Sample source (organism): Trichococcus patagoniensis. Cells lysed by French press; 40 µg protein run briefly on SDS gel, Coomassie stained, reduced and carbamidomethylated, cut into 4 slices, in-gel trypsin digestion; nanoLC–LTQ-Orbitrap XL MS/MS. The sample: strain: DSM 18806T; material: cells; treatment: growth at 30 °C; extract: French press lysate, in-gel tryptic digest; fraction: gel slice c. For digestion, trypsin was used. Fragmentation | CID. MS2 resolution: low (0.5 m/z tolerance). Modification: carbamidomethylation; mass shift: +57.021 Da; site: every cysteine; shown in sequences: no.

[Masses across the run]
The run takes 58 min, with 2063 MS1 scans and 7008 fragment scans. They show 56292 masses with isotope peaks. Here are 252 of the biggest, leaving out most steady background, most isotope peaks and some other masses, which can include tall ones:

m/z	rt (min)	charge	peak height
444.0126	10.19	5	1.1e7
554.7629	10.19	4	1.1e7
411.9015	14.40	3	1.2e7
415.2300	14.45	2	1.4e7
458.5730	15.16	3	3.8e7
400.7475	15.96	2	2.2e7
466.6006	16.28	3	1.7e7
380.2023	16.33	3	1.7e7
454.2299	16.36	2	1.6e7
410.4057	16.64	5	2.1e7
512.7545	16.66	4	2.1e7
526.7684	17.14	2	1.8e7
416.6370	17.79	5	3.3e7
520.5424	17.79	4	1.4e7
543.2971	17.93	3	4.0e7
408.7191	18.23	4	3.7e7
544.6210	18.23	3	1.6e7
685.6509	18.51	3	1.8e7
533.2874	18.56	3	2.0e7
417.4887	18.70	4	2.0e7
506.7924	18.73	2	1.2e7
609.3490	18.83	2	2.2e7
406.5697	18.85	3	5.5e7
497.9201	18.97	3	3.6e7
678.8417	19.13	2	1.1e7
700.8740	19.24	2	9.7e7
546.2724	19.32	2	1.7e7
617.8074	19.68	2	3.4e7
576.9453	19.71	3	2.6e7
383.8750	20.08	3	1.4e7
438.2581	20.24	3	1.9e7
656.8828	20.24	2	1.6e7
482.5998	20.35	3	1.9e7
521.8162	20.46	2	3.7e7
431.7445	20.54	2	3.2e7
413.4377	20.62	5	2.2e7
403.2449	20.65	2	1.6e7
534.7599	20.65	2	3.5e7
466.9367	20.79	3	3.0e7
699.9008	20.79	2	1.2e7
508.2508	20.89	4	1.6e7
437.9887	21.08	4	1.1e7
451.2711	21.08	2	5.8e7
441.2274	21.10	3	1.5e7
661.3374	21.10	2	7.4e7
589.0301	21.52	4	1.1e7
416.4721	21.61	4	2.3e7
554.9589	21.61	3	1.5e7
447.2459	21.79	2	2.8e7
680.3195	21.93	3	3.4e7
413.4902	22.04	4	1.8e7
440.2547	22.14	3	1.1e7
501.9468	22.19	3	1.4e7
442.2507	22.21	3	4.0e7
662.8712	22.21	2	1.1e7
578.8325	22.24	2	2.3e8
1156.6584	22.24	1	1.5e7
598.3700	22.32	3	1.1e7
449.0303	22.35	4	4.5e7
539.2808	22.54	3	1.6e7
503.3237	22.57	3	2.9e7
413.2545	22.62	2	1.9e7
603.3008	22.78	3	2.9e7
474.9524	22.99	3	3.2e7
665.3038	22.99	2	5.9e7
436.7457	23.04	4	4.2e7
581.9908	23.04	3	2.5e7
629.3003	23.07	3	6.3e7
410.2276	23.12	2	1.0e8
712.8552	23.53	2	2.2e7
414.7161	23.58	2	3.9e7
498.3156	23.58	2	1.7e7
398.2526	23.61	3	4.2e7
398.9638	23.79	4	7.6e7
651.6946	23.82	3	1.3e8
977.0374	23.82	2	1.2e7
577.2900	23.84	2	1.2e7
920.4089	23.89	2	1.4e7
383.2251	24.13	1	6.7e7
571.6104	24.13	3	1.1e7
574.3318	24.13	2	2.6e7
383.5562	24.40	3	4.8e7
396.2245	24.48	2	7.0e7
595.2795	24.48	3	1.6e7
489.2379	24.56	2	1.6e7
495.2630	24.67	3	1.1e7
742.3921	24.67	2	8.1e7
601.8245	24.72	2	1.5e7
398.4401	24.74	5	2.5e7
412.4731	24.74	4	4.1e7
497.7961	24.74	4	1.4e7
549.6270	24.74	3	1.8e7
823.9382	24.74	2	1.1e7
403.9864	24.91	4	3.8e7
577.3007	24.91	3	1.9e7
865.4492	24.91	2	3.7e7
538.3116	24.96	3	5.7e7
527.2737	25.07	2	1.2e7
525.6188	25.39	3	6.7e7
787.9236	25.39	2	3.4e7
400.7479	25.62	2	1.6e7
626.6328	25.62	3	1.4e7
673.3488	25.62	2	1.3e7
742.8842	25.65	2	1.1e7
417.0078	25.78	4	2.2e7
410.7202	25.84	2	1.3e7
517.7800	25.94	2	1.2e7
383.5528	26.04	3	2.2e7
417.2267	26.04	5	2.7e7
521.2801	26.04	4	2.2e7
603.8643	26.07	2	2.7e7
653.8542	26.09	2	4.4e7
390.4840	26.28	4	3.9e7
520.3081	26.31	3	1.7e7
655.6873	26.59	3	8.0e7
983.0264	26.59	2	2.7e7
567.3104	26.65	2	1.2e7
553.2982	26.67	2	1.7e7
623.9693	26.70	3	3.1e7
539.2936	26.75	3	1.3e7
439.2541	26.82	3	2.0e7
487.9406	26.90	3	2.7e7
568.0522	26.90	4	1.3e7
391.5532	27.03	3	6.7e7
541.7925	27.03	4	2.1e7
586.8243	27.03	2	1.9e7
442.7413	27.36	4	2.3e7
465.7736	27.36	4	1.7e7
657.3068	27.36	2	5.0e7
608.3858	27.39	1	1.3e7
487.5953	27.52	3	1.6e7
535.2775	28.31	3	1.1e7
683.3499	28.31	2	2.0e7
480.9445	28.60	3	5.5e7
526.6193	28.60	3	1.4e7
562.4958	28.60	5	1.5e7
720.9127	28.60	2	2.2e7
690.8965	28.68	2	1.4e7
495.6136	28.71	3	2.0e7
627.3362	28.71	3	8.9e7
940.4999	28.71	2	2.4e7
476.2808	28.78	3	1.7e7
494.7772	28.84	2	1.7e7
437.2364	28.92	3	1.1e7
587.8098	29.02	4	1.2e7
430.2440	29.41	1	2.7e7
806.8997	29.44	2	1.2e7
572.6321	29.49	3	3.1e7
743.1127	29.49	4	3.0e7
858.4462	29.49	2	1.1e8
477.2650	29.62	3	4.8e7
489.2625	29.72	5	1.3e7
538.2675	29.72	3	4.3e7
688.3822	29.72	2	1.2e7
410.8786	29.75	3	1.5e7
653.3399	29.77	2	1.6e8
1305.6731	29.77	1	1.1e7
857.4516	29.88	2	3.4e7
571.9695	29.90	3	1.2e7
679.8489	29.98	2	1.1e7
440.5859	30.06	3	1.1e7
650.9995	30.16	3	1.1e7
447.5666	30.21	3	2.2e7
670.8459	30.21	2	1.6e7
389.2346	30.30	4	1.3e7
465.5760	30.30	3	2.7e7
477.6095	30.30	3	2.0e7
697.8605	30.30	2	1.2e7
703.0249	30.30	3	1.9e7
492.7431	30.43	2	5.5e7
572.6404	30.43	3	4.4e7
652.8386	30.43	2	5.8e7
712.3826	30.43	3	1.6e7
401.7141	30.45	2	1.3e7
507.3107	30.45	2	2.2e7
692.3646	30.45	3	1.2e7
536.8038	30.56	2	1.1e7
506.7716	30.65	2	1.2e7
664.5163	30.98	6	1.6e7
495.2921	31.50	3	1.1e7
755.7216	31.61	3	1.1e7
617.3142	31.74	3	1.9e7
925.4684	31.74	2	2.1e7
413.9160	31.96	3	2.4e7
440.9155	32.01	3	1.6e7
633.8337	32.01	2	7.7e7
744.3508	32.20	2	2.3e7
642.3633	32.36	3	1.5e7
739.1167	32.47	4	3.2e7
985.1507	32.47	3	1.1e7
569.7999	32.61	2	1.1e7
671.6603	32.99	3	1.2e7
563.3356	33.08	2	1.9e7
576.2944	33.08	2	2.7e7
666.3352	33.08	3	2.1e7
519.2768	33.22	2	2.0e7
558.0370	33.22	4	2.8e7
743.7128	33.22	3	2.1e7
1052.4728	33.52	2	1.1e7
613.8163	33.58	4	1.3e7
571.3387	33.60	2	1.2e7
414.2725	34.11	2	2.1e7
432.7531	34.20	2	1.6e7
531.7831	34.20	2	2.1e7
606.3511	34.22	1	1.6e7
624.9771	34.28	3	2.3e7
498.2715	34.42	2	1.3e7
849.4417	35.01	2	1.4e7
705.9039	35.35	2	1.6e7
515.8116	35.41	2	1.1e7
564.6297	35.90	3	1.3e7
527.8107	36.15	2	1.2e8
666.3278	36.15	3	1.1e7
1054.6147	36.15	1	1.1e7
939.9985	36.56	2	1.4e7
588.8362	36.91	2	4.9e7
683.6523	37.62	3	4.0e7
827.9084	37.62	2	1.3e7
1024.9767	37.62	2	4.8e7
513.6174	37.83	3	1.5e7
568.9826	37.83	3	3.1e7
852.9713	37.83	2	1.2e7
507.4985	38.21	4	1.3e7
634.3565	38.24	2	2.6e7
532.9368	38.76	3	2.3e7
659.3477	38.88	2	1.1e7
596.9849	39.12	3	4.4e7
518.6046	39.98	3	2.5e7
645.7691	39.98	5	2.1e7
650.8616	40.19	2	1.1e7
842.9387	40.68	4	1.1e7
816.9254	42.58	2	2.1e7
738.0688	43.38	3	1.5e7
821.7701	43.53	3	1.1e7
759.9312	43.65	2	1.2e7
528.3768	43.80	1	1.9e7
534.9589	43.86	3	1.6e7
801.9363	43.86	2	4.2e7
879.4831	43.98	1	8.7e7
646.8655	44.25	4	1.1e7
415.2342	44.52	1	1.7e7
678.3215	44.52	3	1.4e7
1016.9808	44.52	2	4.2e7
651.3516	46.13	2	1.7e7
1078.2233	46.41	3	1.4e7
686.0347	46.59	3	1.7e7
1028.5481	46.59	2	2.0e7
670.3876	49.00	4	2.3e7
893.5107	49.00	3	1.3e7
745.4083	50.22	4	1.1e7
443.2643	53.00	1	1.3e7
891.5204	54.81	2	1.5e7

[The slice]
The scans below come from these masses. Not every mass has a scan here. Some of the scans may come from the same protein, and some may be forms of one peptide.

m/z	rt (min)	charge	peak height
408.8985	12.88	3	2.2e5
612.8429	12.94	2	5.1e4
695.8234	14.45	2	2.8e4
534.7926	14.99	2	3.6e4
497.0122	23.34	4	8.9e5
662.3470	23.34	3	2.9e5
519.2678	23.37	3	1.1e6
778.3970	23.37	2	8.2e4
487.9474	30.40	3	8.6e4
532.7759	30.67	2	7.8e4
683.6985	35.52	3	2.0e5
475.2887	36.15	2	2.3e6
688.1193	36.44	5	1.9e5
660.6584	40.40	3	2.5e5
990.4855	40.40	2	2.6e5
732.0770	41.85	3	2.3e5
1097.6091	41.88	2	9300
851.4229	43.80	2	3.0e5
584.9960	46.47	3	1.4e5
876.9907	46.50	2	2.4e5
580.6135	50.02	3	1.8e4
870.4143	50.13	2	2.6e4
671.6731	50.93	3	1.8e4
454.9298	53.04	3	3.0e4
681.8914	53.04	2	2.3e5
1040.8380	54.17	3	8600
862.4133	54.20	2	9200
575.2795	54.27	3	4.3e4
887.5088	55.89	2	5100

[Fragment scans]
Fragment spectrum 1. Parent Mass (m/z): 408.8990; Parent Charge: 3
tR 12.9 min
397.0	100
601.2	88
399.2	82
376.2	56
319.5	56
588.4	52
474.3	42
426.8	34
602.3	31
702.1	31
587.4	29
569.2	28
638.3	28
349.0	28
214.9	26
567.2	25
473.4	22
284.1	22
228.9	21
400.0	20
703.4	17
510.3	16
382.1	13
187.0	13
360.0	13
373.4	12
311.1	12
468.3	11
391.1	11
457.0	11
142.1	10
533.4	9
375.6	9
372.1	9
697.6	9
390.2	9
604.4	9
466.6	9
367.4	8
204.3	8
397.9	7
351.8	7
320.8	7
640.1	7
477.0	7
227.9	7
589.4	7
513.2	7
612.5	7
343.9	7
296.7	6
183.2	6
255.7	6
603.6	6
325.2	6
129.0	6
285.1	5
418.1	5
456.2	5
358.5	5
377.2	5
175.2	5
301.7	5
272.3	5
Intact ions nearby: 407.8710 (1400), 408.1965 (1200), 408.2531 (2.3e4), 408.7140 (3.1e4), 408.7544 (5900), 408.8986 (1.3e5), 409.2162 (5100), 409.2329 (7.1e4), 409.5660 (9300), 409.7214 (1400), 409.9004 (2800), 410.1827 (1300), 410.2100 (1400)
Proposed peptide: RAPGQGALTTPR, 0.99
Protein: Chorismate synthase (aroC, A0A2T5IN05)
Identified fragments: 376.2 [b8²⁺], 319.5 [b7²⁺], 474.3 [y4], 426.8 [b9²⁺], 587.4 [y5], 638.3 [b7], 567.2 [b6], 284.1 [b6²⁺], 510.3 [b5], 382.1 [b4], 468.3 [b10-H2O²⁺], 367.4 [b8-H2O²⁺], 255.7 [b5²⁺], 325.2 [b3], 129.0 [a1], 456.2 [y4-H2O], 175.2 [y1], 272.3 [y2]

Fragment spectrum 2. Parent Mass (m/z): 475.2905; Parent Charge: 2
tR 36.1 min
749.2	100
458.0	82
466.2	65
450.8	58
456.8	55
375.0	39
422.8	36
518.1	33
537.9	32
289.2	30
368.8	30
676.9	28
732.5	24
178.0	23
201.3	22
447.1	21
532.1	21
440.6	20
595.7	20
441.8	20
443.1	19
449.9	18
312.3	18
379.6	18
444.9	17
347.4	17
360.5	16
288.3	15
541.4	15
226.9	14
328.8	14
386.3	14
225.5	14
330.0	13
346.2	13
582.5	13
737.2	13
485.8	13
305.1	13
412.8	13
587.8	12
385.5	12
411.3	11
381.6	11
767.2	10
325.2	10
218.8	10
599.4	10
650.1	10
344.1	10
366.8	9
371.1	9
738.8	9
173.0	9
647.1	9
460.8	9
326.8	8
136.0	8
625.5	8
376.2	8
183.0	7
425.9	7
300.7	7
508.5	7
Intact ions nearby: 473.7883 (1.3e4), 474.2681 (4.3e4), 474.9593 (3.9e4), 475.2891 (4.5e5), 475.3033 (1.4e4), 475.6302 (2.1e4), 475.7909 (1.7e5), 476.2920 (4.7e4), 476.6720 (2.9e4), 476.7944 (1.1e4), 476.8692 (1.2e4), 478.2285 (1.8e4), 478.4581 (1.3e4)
Proposed peptide: unidentified

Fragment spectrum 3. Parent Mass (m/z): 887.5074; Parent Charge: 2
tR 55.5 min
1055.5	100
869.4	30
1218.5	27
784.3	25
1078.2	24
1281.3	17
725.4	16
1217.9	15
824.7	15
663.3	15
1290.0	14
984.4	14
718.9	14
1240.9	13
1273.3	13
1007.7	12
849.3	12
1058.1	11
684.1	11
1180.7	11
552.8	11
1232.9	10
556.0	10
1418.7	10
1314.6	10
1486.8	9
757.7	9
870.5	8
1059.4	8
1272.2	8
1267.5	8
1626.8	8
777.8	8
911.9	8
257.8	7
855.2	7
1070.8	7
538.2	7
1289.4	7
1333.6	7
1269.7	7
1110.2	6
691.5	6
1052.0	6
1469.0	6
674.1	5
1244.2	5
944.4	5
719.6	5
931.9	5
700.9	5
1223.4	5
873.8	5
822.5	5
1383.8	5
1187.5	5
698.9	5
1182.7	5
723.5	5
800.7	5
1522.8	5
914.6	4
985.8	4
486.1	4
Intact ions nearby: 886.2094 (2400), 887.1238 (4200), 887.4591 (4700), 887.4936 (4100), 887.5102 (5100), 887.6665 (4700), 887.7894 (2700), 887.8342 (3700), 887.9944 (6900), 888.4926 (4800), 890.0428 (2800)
Proposed peptide: EILEAYPELETLLLK, 0.90
Protein: Osmoprotectant transport system substrate-binding protein (C8U37_106127, A0A2T5IMF5)
Identified fragments: 1055.5 [y9], 1218.5 [y10], 556.0 [b5], 1418.7 [y12], 1626.8 [y14-H2O], 538.2 [b5-H2O], 1187.5 [b10], 486.1 [y4]

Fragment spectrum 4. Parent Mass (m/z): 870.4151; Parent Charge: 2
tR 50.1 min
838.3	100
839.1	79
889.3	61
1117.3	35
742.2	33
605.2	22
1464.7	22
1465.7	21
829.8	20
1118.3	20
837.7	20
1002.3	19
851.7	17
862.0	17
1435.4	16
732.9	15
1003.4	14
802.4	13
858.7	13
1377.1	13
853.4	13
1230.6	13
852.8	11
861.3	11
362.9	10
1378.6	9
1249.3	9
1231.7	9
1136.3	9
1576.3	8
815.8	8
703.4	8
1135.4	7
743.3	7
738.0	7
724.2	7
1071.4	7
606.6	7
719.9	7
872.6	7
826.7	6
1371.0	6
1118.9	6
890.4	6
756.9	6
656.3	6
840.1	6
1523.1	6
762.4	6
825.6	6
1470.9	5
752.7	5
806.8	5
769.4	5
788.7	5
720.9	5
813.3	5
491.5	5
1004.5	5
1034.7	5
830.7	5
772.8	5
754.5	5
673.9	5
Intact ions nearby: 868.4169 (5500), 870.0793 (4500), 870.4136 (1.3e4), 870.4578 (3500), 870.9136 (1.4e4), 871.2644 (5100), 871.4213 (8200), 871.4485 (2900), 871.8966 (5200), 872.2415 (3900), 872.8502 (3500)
Proposed peptide: M(ox)QSFLDIFHNWSAK, 0.99
Protein: Site-specific DNA-methyltransferase (Adenine-specific) (C8U37_101164, A0A2T5IR87)
Identified fragments: 889.3 [y7], 1117.3 [y9], 742.2 [y6], 605.2 [y5 or b5-H2O], 1464.7 [y12], 1465.7 [y12 M+1], 1002.3 [y8], 1435.4 [b11], 732.9 [y12²⁺], 1003.4 [y8 M+1], 1230.6 [y10], 861.3 [precursor-H2O²⁺], 362.9 [b3], 1249.3 [b10], 1231.7 [y10 M+1], 1135.4 [b9], 743.3 [y6 M+1], 738.0 [b6], 724.2 [y6-H2O], 890.4 [y7 M+1]

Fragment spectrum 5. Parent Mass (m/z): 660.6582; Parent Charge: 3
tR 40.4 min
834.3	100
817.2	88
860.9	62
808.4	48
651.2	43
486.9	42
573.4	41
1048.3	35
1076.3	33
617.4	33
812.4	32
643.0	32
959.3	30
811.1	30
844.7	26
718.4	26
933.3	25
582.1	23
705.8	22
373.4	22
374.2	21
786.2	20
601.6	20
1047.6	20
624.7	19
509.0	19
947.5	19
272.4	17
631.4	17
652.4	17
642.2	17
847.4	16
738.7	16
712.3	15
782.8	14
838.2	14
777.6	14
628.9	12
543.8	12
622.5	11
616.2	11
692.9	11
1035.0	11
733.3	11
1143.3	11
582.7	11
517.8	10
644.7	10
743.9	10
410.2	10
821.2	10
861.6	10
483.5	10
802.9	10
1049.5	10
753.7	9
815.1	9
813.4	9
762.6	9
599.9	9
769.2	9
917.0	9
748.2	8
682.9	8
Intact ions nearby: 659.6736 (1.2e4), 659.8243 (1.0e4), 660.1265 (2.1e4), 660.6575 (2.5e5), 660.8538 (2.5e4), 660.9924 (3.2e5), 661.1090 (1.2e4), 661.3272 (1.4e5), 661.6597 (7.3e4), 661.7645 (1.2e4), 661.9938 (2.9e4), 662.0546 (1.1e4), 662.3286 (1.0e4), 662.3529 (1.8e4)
Proposed peptide: IQDDSFLNTEVTPEMLK, 0.90
Protein: Chorismate synthase (aroC, A0A2T5IN05)
Identified fragments: 817.2 [y7], 860.9 [b15²⁺], 573.4 [b10-H2O²⁺], 617.4 [y5], 812.4 [y14²⁺], 718.4 [y6], 933.3 [b8], 1047.6 [y9], 517.8 [b9²⁺]

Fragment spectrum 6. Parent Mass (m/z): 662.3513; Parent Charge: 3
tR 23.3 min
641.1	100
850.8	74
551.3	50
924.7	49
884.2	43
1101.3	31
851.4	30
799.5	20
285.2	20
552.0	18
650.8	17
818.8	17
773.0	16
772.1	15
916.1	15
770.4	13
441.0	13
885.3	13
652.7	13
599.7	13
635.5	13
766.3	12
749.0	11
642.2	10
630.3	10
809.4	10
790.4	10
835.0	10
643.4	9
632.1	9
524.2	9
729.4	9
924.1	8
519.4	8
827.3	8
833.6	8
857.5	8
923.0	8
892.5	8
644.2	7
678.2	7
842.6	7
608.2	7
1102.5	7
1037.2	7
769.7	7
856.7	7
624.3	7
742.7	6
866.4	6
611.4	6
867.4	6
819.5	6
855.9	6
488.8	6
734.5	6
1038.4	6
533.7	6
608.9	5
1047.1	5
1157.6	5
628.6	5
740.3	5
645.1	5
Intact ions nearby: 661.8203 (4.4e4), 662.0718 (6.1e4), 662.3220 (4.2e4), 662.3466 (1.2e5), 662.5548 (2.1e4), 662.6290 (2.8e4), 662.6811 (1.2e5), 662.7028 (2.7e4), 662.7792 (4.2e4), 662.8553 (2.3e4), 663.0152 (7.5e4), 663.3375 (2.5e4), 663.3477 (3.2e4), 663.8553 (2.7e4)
Proposed peptide: HFGVSNQNPM(ox)QVELLKK, 0.99
Protein: Putative oxidoreductase (C8U37_11191, A0A2T5IJK2)
Identified fragments: 850.8 [y15²⁺], 551.3 [y9²⁺], 924.7 [y16²⁺], 884.2 [b8], 1101.3 [y9], 799.5 [b14²⁺], 773.0 [y13²⁺], 770.4 [b7], 441.0 [b4], 885.3 [b8 M+1], 630.3 [y5], 790.4 [b14-H2O²⁺], 729.4 [y6 or y12²⁺], 857.5 [y7], 678.2 [b12²⁺], 608.2 [y10²⁺], 1102.5 [y9 M+1], 624.3 [b6-H2O], 742.7 [b13²⁺], 855.9 [b15²⁺], 628.6 [b11²⁺]

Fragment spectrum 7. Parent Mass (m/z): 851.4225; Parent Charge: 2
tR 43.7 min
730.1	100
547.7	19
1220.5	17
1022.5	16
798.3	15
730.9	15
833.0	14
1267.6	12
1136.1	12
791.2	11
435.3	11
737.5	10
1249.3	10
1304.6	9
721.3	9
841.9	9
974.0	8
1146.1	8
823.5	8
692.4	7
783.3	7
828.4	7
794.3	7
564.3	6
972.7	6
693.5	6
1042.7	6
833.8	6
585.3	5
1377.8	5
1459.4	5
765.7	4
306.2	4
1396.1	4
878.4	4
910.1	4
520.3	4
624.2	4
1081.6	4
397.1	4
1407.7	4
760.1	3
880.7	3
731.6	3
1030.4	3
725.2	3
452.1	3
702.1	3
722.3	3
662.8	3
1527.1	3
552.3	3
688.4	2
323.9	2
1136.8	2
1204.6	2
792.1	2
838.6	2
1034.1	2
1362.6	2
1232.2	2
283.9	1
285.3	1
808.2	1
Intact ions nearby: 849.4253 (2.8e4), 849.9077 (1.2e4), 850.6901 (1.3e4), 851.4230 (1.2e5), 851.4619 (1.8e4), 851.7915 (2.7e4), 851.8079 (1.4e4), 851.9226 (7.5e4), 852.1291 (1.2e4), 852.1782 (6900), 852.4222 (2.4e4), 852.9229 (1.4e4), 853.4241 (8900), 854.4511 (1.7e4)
Proposed peptide: ELPLLNESLEEEMR, 0.99
Protein: Chorismate synthase (aroC, A0A2T5IN05)
Identified fragments: 730.1 [y12²⁺], 1022.5 [y8], 1267.6 [b11], 435.3 [y3 or b4-H2O], 1249.3 [y10], 721.3 [y12-H2O²⁺], 564.3 [y4], 306.2 [y2], 878.4 [b8-H2O], 1362.6 [y11]

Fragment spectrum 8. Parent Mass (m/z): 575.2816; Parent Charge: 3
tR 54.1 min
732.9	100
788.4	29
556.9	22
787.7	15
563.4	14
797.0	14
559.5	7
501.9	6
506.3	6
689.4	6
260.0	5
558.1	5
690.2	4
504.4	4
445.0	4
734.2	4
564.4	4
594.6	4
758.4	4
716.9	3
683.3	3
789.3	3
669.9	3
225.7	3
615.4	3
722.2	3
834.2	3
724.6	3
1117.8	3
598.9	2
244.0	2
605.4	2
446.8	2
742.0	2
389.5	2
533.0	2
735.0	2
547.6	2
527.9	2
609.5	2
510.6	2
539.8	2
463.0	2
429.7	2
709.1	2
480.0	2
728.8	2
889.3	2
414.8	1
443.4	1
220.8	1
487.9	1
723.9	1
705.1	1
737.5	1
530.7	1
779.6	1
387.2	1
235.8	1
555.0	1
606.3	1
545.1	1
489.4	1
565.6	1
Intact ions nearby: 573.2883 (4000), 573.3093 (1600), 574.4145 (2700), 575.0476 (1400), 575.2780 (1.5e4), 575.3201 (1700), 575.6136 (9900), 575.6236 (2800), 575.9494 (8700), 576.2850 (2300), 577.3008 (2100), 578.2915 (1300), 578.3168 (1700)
Proposed peptide: MQSFLDIFHNWSAK, 0.99
Protein: Site-specific DNA-methyltransferase (Adenine-specific) (C8U37_101164, A0A2T5IR87)
Identified fragments: 732.9 [y12²⁺], 787.7 [y13-H2O²⁺], 797.0 [y13²⁺], 559.5 [y9²⁺], 501.9 [y8²⁺], 689.4 [y11²⁺], 260.0 [b2], 722.2 [b6], 605.4 [y5]

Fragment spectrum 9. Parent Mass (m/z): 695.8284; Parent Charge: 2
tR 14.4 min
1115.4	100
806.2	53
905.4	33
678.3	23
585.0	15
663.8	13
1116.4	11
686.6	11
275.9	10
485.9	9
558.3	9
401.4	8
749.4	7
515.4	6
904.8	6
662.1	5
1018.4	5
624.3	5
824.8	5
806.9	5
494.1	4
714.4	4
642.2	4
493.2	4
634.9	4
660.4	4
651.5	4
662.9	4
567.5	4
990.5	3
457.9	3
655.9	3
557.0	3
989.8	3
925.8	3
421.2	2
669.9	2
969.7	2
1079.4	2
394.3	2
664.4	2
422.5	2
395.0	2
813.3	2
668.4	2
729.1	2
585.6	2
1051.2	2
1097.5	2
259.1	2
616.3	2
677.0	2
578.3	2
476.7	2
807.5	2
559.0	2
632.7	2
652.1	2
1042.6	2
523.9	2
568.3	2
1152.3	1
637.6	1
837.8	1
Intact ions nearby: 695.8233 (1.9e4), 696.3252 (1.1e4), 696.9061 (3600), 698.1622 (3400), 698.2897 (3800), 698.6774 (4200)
Proposed peptide: M(ox)QPIVGSM(ox)NPER, 0.99
Protein: Putative oxidoreductase (C8U37_11191, A0A2T5IJK2)
Identified fragments: 1115.4 [y10], 806.2 [y7], 905.4 [y8], 585.0 [b5], 1116.4 [y10 M+1], 686.6 [precursor-H2O²⁺], 275.9 [b2], 485.9 [b4], 558.3 [y10²⁺], 401.4 [y3], 749.4 [y6], 662.1 [y5], 1018.4 [y9], 624.3 [b6-H2O], 642.2 [b6], 557.0 [a5]

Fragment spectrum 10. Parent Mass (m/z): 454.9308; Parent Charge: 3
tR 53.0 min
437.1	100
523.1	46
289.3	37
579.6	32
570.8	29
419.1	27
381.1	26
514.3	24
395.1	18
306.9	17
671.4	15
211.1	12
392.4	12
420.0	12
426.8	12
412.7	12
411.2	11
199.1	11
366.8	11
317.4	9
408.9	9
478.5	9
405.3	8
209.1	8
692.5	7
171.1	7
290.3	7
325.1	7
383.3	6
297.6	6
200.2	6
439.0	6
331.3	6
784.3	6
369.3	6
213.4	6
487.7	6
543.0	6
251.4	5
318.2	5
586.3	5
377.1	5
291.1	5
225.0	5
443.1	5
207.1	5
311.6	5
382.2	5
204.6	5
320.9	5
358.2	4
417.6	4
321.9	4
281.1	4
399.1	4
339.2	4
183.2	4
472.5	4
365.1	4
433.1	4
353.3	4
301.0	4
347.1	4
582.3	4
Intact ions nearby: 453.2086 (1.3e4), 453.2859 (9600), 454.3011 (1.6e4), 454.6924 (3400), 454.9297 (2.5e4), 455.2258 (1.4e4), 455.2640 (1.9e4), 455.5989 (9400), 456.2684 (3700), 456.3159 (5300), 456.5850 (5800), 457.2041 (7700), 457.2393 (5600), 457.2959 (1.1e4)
Proposed peptide: GFIPGAGALTAFLK, 0.98
Protein: 4-nitrophenyl phosphatase (C8U37_112111, A0A2T5IJ70)
Identified fragments: 523.1 [y11²⁺], 579.6 [y5], 671.4 [b8], 411.2 [y8²⁺], 478.5 [y4], 692.5 [y6], 318.2 [b3]

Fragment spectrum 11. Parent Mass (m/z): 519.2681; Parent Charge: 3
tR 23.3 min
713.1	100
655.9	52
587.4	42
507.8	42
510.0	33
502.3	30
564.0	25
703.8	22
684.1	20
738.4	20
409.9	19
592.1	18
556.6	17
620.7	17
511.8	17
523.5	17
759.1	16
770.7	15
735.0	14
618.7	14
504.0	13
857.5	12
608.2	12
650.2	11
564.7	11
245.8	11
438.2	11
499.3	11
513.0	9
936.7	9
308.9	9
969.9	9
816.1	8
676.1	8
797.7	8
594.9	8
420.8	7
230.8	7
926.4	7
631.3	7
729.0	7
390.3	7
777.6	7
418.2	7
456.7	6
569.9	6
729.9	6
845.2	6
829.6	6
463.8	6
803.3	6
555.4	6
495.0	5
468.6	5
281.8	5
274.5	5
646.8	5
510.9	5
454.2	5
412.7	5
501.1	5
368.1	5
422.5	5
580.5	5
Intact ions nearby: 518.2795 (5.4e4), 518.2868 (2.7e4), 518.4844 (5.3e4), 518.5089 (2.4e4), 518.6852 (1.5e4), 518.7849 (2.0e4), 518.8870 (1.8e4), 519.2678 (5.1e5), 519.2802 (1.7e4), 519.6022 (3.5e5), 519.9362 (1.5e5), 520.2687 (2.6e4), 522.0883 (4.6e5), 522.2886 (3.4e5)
Proposed peptide: MNALTHEEATAVIR, 0.95
Protein: Putative oxidoreductase (C8U37_11191, A0A2T5IJK2)
Identified fragments: 713.1 [y13²⁺], 655.9 [y12²⁺], 564.0 [y10²⁺], 620.7 [y11²⁺], 499.3 [b9²⁺], 926.4 [b8], 463.8 [b8²⁺]

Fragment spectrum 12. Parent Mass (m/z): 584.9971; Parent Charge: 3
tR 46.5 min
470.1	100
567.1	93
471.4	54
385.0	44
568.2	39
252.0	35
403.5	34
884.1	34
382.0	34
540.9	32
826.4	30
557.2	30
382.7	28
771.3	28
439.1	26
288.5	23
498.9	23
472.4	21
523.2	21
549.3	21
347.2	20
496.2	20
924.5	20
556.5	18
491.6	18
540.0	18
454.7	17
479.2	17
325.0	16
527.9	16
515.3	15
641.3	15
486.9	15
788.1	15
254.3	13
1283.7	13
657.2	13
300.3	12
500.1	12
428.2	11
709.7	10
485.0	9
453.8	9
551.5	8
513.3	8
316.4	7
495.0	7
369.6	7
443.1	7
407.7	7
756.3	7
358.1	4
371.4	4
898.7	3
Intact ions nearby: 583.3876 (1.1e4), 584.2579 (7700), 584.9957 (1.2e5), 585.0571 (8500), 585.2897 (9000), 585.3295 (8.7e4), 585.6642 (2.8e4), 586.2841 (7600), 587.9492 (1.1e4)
Proposed peptide: SIQAEQVLLGEIPDLK, 0.90
Protein: Site-specific DNA-methyltransferase (Adenine-specific) (C8U37_101164, A0A2T5IR87)
Identified fragments: 884.1 [y8], 382.0 [b4-H2O], 771.3 [y7], 549.3 [y10²⁺], 491.6 [b9²⁺], 641.3 [b12²⁺], 657.2 [b6], 443.1 [y8²⁺], 756.3 [b7]

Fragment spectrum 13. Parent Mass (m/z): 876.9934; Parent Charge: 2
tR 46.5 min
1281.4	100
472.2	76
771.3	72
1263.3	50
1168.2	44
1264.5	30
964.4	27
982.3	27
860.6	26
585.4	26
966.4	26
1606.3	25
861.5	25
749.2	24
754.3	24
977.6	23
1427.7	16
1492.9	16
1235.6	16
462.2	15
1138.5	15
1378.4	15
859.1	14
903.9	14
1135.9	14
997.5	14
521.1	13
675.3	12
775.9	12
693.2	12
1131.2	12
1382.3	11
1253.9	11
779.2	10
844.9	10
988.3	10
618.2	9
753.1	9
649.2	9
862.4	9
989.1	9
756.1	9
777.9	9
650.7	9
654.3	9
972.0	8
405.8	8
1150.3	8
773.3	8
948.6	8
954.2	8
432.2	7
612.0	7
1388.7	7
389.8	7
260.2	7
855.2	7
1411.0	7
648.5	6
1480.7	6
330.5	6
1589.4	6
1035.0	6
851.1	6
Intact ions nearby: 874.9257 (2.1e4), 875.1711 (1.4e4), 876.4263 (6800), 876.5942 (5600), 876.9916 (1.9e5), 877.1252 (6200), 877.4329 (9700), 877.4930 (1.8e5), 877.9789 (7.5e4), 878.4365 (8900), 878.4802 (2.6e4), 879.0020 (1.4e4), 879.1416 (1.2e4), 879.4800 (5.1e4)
Proposed peptide: SIQAEQVLLGEIPDLK, 0.90
Protein: Site-specific DNA-methyltransferase (Adenine-specific) (C8U37_101164, A0A2T5IR87)
Identified fragments: 1281.4 [b12], 472.2 [y4], 771.3 [y7], 1263.3 [b12-H2O], 1168.2 [b11], 1264.5 [b12-H2O M+1], 964.4 [b9-H2O], 982.3 [b9], 585.4 [y5], 754.3 [y7-NH3], 1378.4 [b13], 997.5 [y9], 753.1 [y7-H2O], 756.1 [b7], 1150.3 [b11-H2O], 954.2 [a9], 260.2 [y2], 851.1 [b8-H2O]

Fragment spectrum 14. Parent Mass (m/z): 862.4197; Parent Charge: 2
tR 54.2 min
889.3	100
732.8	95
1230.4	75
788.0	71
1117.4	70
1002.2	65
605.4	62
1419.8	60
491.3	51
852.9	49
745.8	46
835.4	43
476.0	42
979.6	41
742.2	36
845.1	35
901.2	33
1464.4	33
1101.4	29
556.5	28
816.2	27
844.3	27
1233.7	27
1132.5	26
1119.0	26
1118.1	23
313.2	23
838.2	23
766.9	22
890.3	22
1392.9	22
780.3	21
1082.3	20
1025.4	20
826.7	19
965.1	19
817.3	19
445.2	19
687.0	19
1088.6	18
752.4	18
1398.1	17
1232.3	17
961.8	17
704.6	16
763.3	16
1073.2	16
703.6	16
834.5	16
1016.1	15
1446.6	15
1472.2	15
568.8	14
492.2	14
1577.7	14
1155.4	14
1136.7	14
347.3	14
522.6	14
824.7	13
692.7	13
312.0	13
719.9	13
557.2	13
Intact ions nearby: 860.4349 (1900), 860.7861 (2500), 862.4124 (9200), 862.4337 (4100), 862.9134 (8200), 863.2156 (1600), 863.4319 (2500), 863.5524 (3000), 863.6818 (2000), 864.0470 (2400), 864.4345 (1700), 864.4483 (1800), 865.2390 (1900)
Compared with scan 4, this peptide measures about 15.99 Da lighter. Shared peaks include scan 4's y6, y7, y8, y9, y10, y12 and y12²⁺. Shifted by that mass: that scan's b3 to 347.3.
Proposed peptide: MQSFLDIFHNWSAK, 0.99
Protein: Site-specific DNA-methyltransferase (Adenine-specific) (C8U37_101164, A0A2T5IR87)
Identified fragments: 889.3 [y7], 732.8 [y12²⁺], 1230.4 [y10], 1117.4 [y9], 1002.2 [y8], 605.4 [y5], 491.3 [y4], 835.4 [b7], 476.0 [b4-H2O], 742.2 [y6], 1464.4 [y12], 1101.4 [b9-H2O], 890.3 [y7 M+1], 445.2 [y7²⁺], 1446.6 [y12-H2O], 492.2 [y4 M+1], 1577.7 [b13], 347.3 [b3]

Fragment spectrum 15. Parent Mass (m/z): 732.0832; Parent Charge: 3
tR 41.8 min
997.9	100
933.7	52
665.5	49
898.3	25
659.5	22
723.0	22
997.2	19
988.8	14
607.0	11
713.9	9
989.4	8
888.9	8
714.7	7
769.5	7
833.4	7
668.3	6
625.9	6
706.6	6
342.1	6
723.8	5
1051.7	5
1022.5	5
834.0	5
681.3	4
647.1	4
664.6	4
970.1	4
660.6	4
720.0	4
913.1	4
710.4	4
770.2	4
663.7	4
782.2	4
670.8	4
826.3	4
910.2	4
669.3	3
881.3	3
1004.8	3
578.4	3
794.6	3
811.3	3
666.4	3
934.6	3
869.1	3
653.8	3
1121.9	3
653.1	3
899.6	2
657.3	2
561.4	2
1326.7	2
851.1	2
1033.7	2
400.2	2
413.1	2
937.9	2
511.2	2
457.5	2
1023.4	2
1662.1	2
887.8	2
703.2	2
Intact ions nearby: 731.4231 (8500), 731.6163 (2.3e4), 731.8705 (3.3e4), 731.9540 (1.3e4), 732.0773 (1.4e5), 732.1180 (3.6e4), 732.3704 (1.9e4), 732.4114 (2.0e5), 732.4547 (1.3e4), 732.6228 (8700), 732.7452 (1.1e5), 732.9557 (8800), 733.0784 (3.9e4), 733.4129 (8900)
Against scan 12, the neutral mass is about 441.26 Da heavier. Shared peaks include scan 12's b6. Moved by the same mass, divided by the ion's charge: scan 12's y8²⁺ to 663.7 (y12²⁺ here), y10²⁺ to 769.5 (y14²⁺ here).
Proposed peptide: SIQAEQVLLGEIPDLKNAQK, 0.90
Protein: Site-specific DNA-methyltransferase (Adenine-specific) (C8U37_101164, A0A2T5IR87)
Identified fragments: 997.9 [y18²⁺], 933.7 [y17²⁺], 665.5 [y18³⁺], 898.3 [y16²⁺], 659.5 [y18-H2O³⁺], 988.8 [y18-H2O²⁺], 607.0 [y11²⁺], 989.4 [y18-NH3²⁺], 769.5 [y14²⁺], 720.0 [y13²⁺], 663.7 [y12²⁺], 578.4 [y10²⁺], 657.3 [b6], 400.2 [b4]

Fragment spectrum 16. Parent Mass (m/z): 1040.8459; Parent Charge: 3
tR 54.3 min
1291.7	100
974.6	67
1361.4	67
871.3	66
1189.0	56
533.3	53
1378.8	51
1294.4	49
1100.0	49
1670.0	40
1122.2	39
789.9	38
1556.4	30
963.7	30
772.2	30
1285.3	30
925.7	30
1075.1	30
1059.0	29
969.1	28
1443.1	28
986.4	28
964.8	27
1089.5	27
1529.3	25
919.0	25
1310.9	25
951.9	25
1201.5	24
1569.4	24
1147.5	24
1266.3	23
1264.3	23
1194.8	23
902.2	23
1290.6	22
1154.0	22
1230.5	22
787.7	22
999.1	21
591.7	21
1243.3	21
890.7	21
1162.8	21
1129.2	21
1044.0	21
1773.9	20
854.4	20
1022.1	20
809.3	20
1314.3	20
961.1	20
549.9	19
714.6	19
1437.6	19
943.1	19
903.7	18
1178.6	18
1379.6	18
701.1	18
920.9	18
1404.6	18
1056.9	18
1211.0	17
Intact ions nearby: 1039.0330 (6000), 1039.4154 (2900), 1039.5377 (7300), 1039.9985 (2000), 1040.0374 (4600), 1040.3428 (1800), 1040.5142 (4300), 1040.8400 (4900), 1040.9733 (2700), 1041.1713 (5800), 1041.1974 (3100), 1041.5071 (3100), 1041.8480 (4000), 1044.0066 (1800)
Proposed peptide: GNEVTAEAVDNDDLLISVAANSGSLMGLSEK with an M+1 precursor, 0.45 / GNEVTAEAVDNDDLLISVAAN(deam)SGSLMGLSEK, 0.30 / GNEVTAEAVDN(deam)DDLLISVAANSGSLMGLSEK, 0.10 / anything else, 0.15
Protein: Site-specific DNA-methyltransferase (Adenine-specific) (C8U37_101164, A0A2T5IR87), if the peptide is right
Identified fragments for the first candidate: 871.3 [b9], 533.3 [y5], 1378.8 [b28²⁺], 1294.4 [b26²⁺], 1100.0 [b22²⁺], 1122.2 [y11], 1556.4 [b15], 963.7 [b19²⁺], 772.2 [b8], 986.4 [b10], 1264.3 [y13], 701.1 [b7], 1056.9 [b21²⁺]

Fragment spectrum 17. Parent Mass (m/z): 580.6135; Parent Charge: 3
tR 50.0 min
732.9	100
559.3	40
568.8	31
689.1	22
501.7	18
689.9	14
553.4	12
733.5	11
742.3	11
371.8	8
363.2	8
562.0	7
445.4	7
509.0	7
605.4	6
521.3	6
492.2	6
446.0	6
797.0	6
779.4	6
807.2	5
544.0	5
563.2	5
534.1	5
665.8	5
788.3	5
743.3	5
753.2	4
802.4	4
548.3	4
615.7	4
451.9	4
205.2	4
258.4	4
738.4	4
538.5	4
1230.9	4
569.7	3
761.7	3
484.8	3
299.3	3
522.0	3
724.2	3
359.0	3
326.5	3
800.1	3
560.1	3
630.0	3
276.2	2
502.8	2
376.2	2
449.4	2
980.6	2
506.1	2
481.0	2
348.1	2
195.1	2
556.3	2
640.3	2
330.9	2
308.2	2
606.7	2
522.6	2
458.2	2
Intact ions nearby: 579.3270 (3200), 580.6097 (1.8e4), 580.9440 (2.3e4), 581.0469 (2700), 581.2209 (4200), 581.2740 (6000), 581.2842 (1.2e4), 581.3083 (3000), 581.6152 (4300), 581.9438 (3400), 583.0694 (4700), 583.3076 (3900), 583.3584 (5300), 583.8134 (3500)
The same neutral mass as scan 4, at another charge and at about the same time. The peaks in common include scan 4's b3, b6, y6 and y12²⁺.
Proposed peptide: M(ox)QSFLDIFHNWSAK, 0.99
Protein: Site-specific DNA-methyltransferase (Adenine-specific) (C8U37_101164, A0A2T5IR87)
Identified fragments: 732.9 [y12²⁺], 559.3 [y9²⁺], 689.1 [y11²⁺], 501.7 [y8²⁺], 742.3 [y6], 363.2 [b3], 445.4 [y7²⁺], 492.2 [b4-H2O], 797.0 [y13²⁺], 743.3 [y6 M+1], 738.4 [b6], 276.2 [b2]

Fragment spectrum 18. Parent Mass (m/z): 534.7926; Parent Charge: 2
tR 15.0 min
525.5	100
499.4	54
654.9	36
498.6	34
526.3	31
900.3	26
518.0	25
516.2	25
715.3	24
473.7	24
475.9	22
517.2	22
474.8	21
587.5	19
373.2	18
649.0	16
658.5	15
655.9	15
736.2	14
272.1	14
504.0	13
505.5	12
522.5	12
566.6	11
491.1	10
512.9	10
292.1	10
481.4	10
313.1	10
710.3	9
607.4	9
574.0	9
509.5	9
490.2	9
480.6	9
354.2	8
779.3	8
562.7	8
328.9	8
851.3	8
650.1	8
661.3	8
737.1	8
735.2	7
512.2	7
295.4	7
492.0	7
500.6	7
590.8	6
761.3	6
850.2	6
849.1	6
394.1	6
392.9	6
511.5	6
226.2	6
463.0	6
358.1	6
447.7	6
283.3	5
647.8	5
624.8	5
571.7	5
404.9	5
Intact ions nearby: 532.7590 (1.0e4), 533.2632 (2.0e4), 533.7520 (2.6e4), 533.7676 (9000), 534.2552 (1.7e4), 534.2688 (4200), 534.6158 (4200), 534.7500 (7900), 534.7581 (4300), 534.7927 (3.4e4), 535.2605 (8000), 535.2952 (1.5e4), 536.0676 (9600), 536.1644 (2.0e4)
Relative to scan 1, this peptide measures about 156.10 Da lighter. Recurring here: scan 1's y2 and y5. Moved by the same mass: scan 1's b4 to 226.2 (b3 here), b5 to 354.2 (b4 here).
Proposed peptide: APGQGALTTPR, 0.99
Protein: Chorismate synthase (aroC, A0A2T5IN05)
Identified fragments: 525.5 [precursor-H2O²⁺], 499.4 [y10²⁺], 900.3 [y9], 715.3 [y7], 587.5 [y5], 373.2 [y3], 658.5 [y6], 272.1 [y2], 354.2 [b4], 779.3 [b9-H2O], 394.1 [b5-NH3], 226.2 [b3]

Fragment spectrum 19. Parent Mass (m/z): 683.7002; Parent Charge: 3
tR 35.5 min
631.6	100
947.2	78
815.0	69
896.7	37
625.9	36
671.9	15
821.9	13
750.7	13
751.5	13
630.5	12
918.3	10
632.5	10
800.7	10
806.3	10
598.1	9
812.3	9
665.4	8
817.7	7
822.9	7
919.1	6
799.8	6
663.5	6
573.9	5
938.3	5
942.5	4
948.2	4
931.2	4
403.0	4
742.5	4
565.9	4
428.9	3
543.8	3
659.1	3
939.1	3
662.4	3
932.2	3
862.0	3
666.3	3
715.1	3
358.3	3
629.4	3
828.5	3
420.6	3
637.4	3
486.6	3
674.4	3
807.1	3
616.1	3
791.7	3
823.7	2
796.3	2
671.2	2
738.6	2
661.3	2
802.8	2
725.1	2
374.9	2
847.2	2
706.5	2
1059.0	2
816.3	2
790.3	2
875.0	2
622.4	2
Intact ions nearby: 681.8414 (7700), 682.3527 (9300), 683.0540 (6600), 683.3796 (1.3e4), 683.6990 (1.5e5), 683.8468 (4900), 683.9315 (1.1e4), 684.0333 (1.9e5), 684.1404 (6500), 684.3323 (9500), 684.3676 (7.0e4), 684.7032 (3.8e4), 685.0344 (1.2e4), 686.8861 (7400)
Proposed peptide: GVTYQQLEAACLAIQKGAK, 0.99
Protein: 4-nitrophenyl phosphatase (C8U37_112111, A0A2T5IJ70)
Identified fragments: 631.6 [y17³⁺], 947.2 [y17²⁺], 815.0 [y15²⁺], 896.7 [y16²⁺], 750.7 [y14²⁺ or b14-H2O²⁺], 630.5 [y12²⁺], 806.3 [y15-H2O²⁺ or y15-NH3²⁺], 598.1 [y16³⁺], 565.9 [y11²⁺], 828.5 [y8], 790.3 [b7]

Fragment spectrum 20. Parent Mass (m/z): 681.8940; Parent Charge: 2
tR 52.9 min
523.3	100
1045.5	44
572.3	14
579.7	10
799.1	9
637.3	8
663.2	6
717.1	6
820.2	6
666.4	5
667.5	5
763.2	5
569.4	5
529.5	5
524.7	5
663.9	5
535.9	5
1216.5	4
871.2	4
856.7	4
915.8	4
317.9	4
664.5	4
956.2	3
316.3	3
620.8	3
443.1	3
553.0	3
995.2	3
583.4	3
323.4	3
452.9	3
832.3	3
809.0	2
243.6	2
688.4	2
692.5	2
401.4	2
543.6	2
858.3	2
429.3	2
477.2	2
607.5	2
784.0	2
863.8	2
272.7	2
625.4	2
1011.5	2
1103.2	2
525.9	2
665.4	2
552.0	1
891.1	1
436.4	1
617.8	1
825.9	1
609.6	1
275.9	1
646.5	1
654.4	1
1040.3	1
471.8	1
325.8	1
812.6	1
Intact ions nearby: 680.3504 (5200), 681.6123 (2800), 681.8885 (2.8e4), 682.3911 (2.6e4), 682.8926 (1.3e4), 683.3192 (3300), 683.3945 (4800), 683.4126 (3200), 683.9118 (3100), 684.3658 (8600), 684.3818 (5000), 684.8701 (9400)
Proposed peptide: GFIPGAGALTAFLK, 0.99
Protein: 4-nitrophenyl phosphatase (C8U37_112111, A0A2T5IJ70)
Identified fragments: 523.3 [y11²⁺], 1045.5 [y11], 579.7 [y12²⁺], 820.2 [y8], 763.2 [y7], 1216.5 [b13], 317.9 [b3], 956.2 [b11]

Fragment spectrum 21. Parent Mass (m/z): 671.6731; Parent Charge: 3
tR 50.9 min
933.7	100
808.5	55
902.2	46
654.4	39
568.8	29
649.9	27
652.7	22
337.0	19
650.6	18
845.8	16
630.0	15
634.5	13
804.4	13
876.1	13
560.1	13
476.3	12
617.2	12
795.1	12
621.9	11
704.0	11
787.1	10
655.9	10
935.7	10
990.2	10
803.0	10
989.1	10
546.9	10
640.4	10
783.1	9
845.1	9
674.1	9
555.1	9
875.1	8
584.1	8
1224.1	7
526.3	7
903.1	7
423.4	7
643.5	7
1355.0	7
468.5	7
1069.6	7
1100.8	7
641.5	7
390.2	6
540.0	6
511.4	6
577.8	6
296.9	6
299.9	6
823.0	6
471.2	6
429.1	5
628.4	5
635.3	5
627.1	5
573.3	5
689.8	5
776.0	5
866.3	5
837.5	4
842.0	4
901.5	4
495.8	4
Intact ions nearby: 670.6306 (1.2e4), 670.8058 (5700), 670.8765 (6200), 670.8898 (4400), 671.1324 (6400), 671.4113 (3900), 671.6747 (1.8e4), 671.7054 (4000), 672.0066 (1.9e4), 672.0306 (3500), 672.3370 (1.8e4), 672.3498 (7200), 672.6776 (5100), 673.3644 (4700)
Proposed peptide: M(ox)KATNVESLFGLMDEAIK, 0.90
Protein: Site-specific DNA-methyltransferase (Adenine-specific) (C8U37_101164, A0A2T5IR87)
Identified fragments: 933.7 [y17²⁺], 654.4 [b12²⁺], 568.8 [y10²⁺], 842.0 [b15²⁺], 495.8 [b9²⁺]

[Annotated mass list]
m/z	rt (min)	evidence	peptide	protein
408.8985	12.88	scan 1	RAPGQGALTTPR	aroC
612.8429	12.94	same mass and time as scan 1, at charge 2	RAPGQGALTTPR	aroC
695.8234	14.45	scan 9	M(ox)QPIVGSM(ox)NPER	Putative oxidoreductase (A0A2T5IJK2)
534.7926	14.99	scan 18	APGQGALTTPR	aroC
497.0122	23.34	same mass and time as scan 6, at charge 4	HFGVSNQNPM(ox)QVELLKK	Putative oxidoreductase (A0A2T5IJK2)
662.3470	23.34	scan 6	HFGVSNQNPM(ox)QVELLKK	Putative oxidoreductase (A0A2T5IJK2)
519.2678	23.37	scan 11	MNALTHEEATAVIR	Putative oxidoreductase (A0A2T5IJK2)
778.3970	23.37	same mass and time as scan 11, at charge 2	MNALTHEEATAVIR	Putative oxidoreductase (A0A2T5IJK2)
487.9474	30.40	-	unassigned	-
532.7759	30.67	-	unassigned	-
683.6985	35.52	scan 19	GVTYQQLEAACLAIQKGAK	4-nitrophenyl phosphatase (A0A2T5IJ70)
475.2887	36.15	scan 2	unassigned	-
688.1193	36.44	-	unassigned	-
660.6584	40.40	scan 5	IQDDSFLNTEVTPEMLK	aroC
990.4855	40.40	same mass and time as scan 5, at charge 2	IQDDSFLNTEVTPEMLK	aroC
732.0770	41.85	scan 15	SIQAEQVLLGEIPDLKNAQK	Site-specific DNA-methyltransferase (Adenine-specific) (A0A2T5IR87)
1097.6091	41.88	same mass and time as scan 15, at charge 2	SIQAEQVLLGEIPDLKNAQK	Site-specific DNA-methyltransferase (Adenine-specific) (A0A2T5IR87)
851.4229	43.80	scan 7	ELPLLNESLEEEMR	aroC
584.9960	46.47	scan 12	SIQAEQVLLGEIPDLK	Site-specific DNA-methyltransferase (Adenine-specific) (A0A2T5IR87)
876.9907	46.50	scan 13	SIQAEQVLLGEIPDLK	Site-specific DNA-methyltransferase (Adenine-specific) (A0A2T5IR87)
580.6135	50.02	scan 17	M(ox)QSFLDIFHNWSAK	Site-specific DNA-methyltransferase (Adenine-specific) (A0A2T5IR87)
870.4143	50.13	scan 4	M(ox)QSFLDIFHNWSAK	Site-specific DNA-methyltransferase (Adenine-specific) (A0A2T5IR87)
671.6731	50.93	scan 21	M(ox)KATNVESLFGLMDEAIK	Site-specific DNA-methyltransferase (Adenine-specific) (A0A2T5IR87)
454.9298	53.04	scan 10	GFIPGAGALTAFLK	4-nitrophenyl phosphatase (A0A2T5IJ70)
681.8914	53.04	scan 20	GFIPGAGALTAFLK	4-nitrophenyl phosphatase (A0A2T5IJ70)
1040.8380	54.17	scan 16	GNEVTAEAVDNDDLLISVAANSGSLMGLSEK with an M+1 precursor (only a guess)	Site-specific DNA-methyltransferase (Adenine-specific) (A0A2T5IR87), if the peptide is right
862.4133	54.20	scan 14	MQSFLDIFHNWSAK	Site-specific DNA-methyltransferase (Adenine-specific) (A0A2T5IR87)
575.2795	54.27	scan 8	MQSFLDIFHNWSAK	Site-specific DNA-methyltransferase (Adenine-specific) (A0A2T5IR87)
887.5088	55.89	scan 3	EILEAYPELETLLLK	Osmoprotectant transport system substrate-binding protein (A0A2T5IMF5)

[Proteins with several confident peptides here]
- Scans 1, 5, 7 and 18: 4 peptides of Chorismate synthase (aroC, A0A2T5IN05). These scans cover residues 47-58, 162-178 and 184-197 of its 365 residues.
- Scans 4, 8, 12, 13, 14, 15, 17 and 21: 4 peptides of Site-specific DNA-methyltransferase (Adenine-specific) (C8U37_101164, A0A2T5IR87). These scans cover residues 1-18 and 302-335 of its 337 residues. Scan 16 may belong here too.
- Scans 6, 9 and 11: 3 peptides of Putative oxidoreductase (C8U37_11191, A0A2T5IJK2). These scans cover residues 23-36, 144-160 and 267-278 of its 307 residues.
- Scans 10, 19 and 20: 2 peptides of 4-nitrophenyl phosphatase (C8U37_112111, A0A2T5IJ70). These scans cover residues 110-128 and 143-156 of its 241 residues.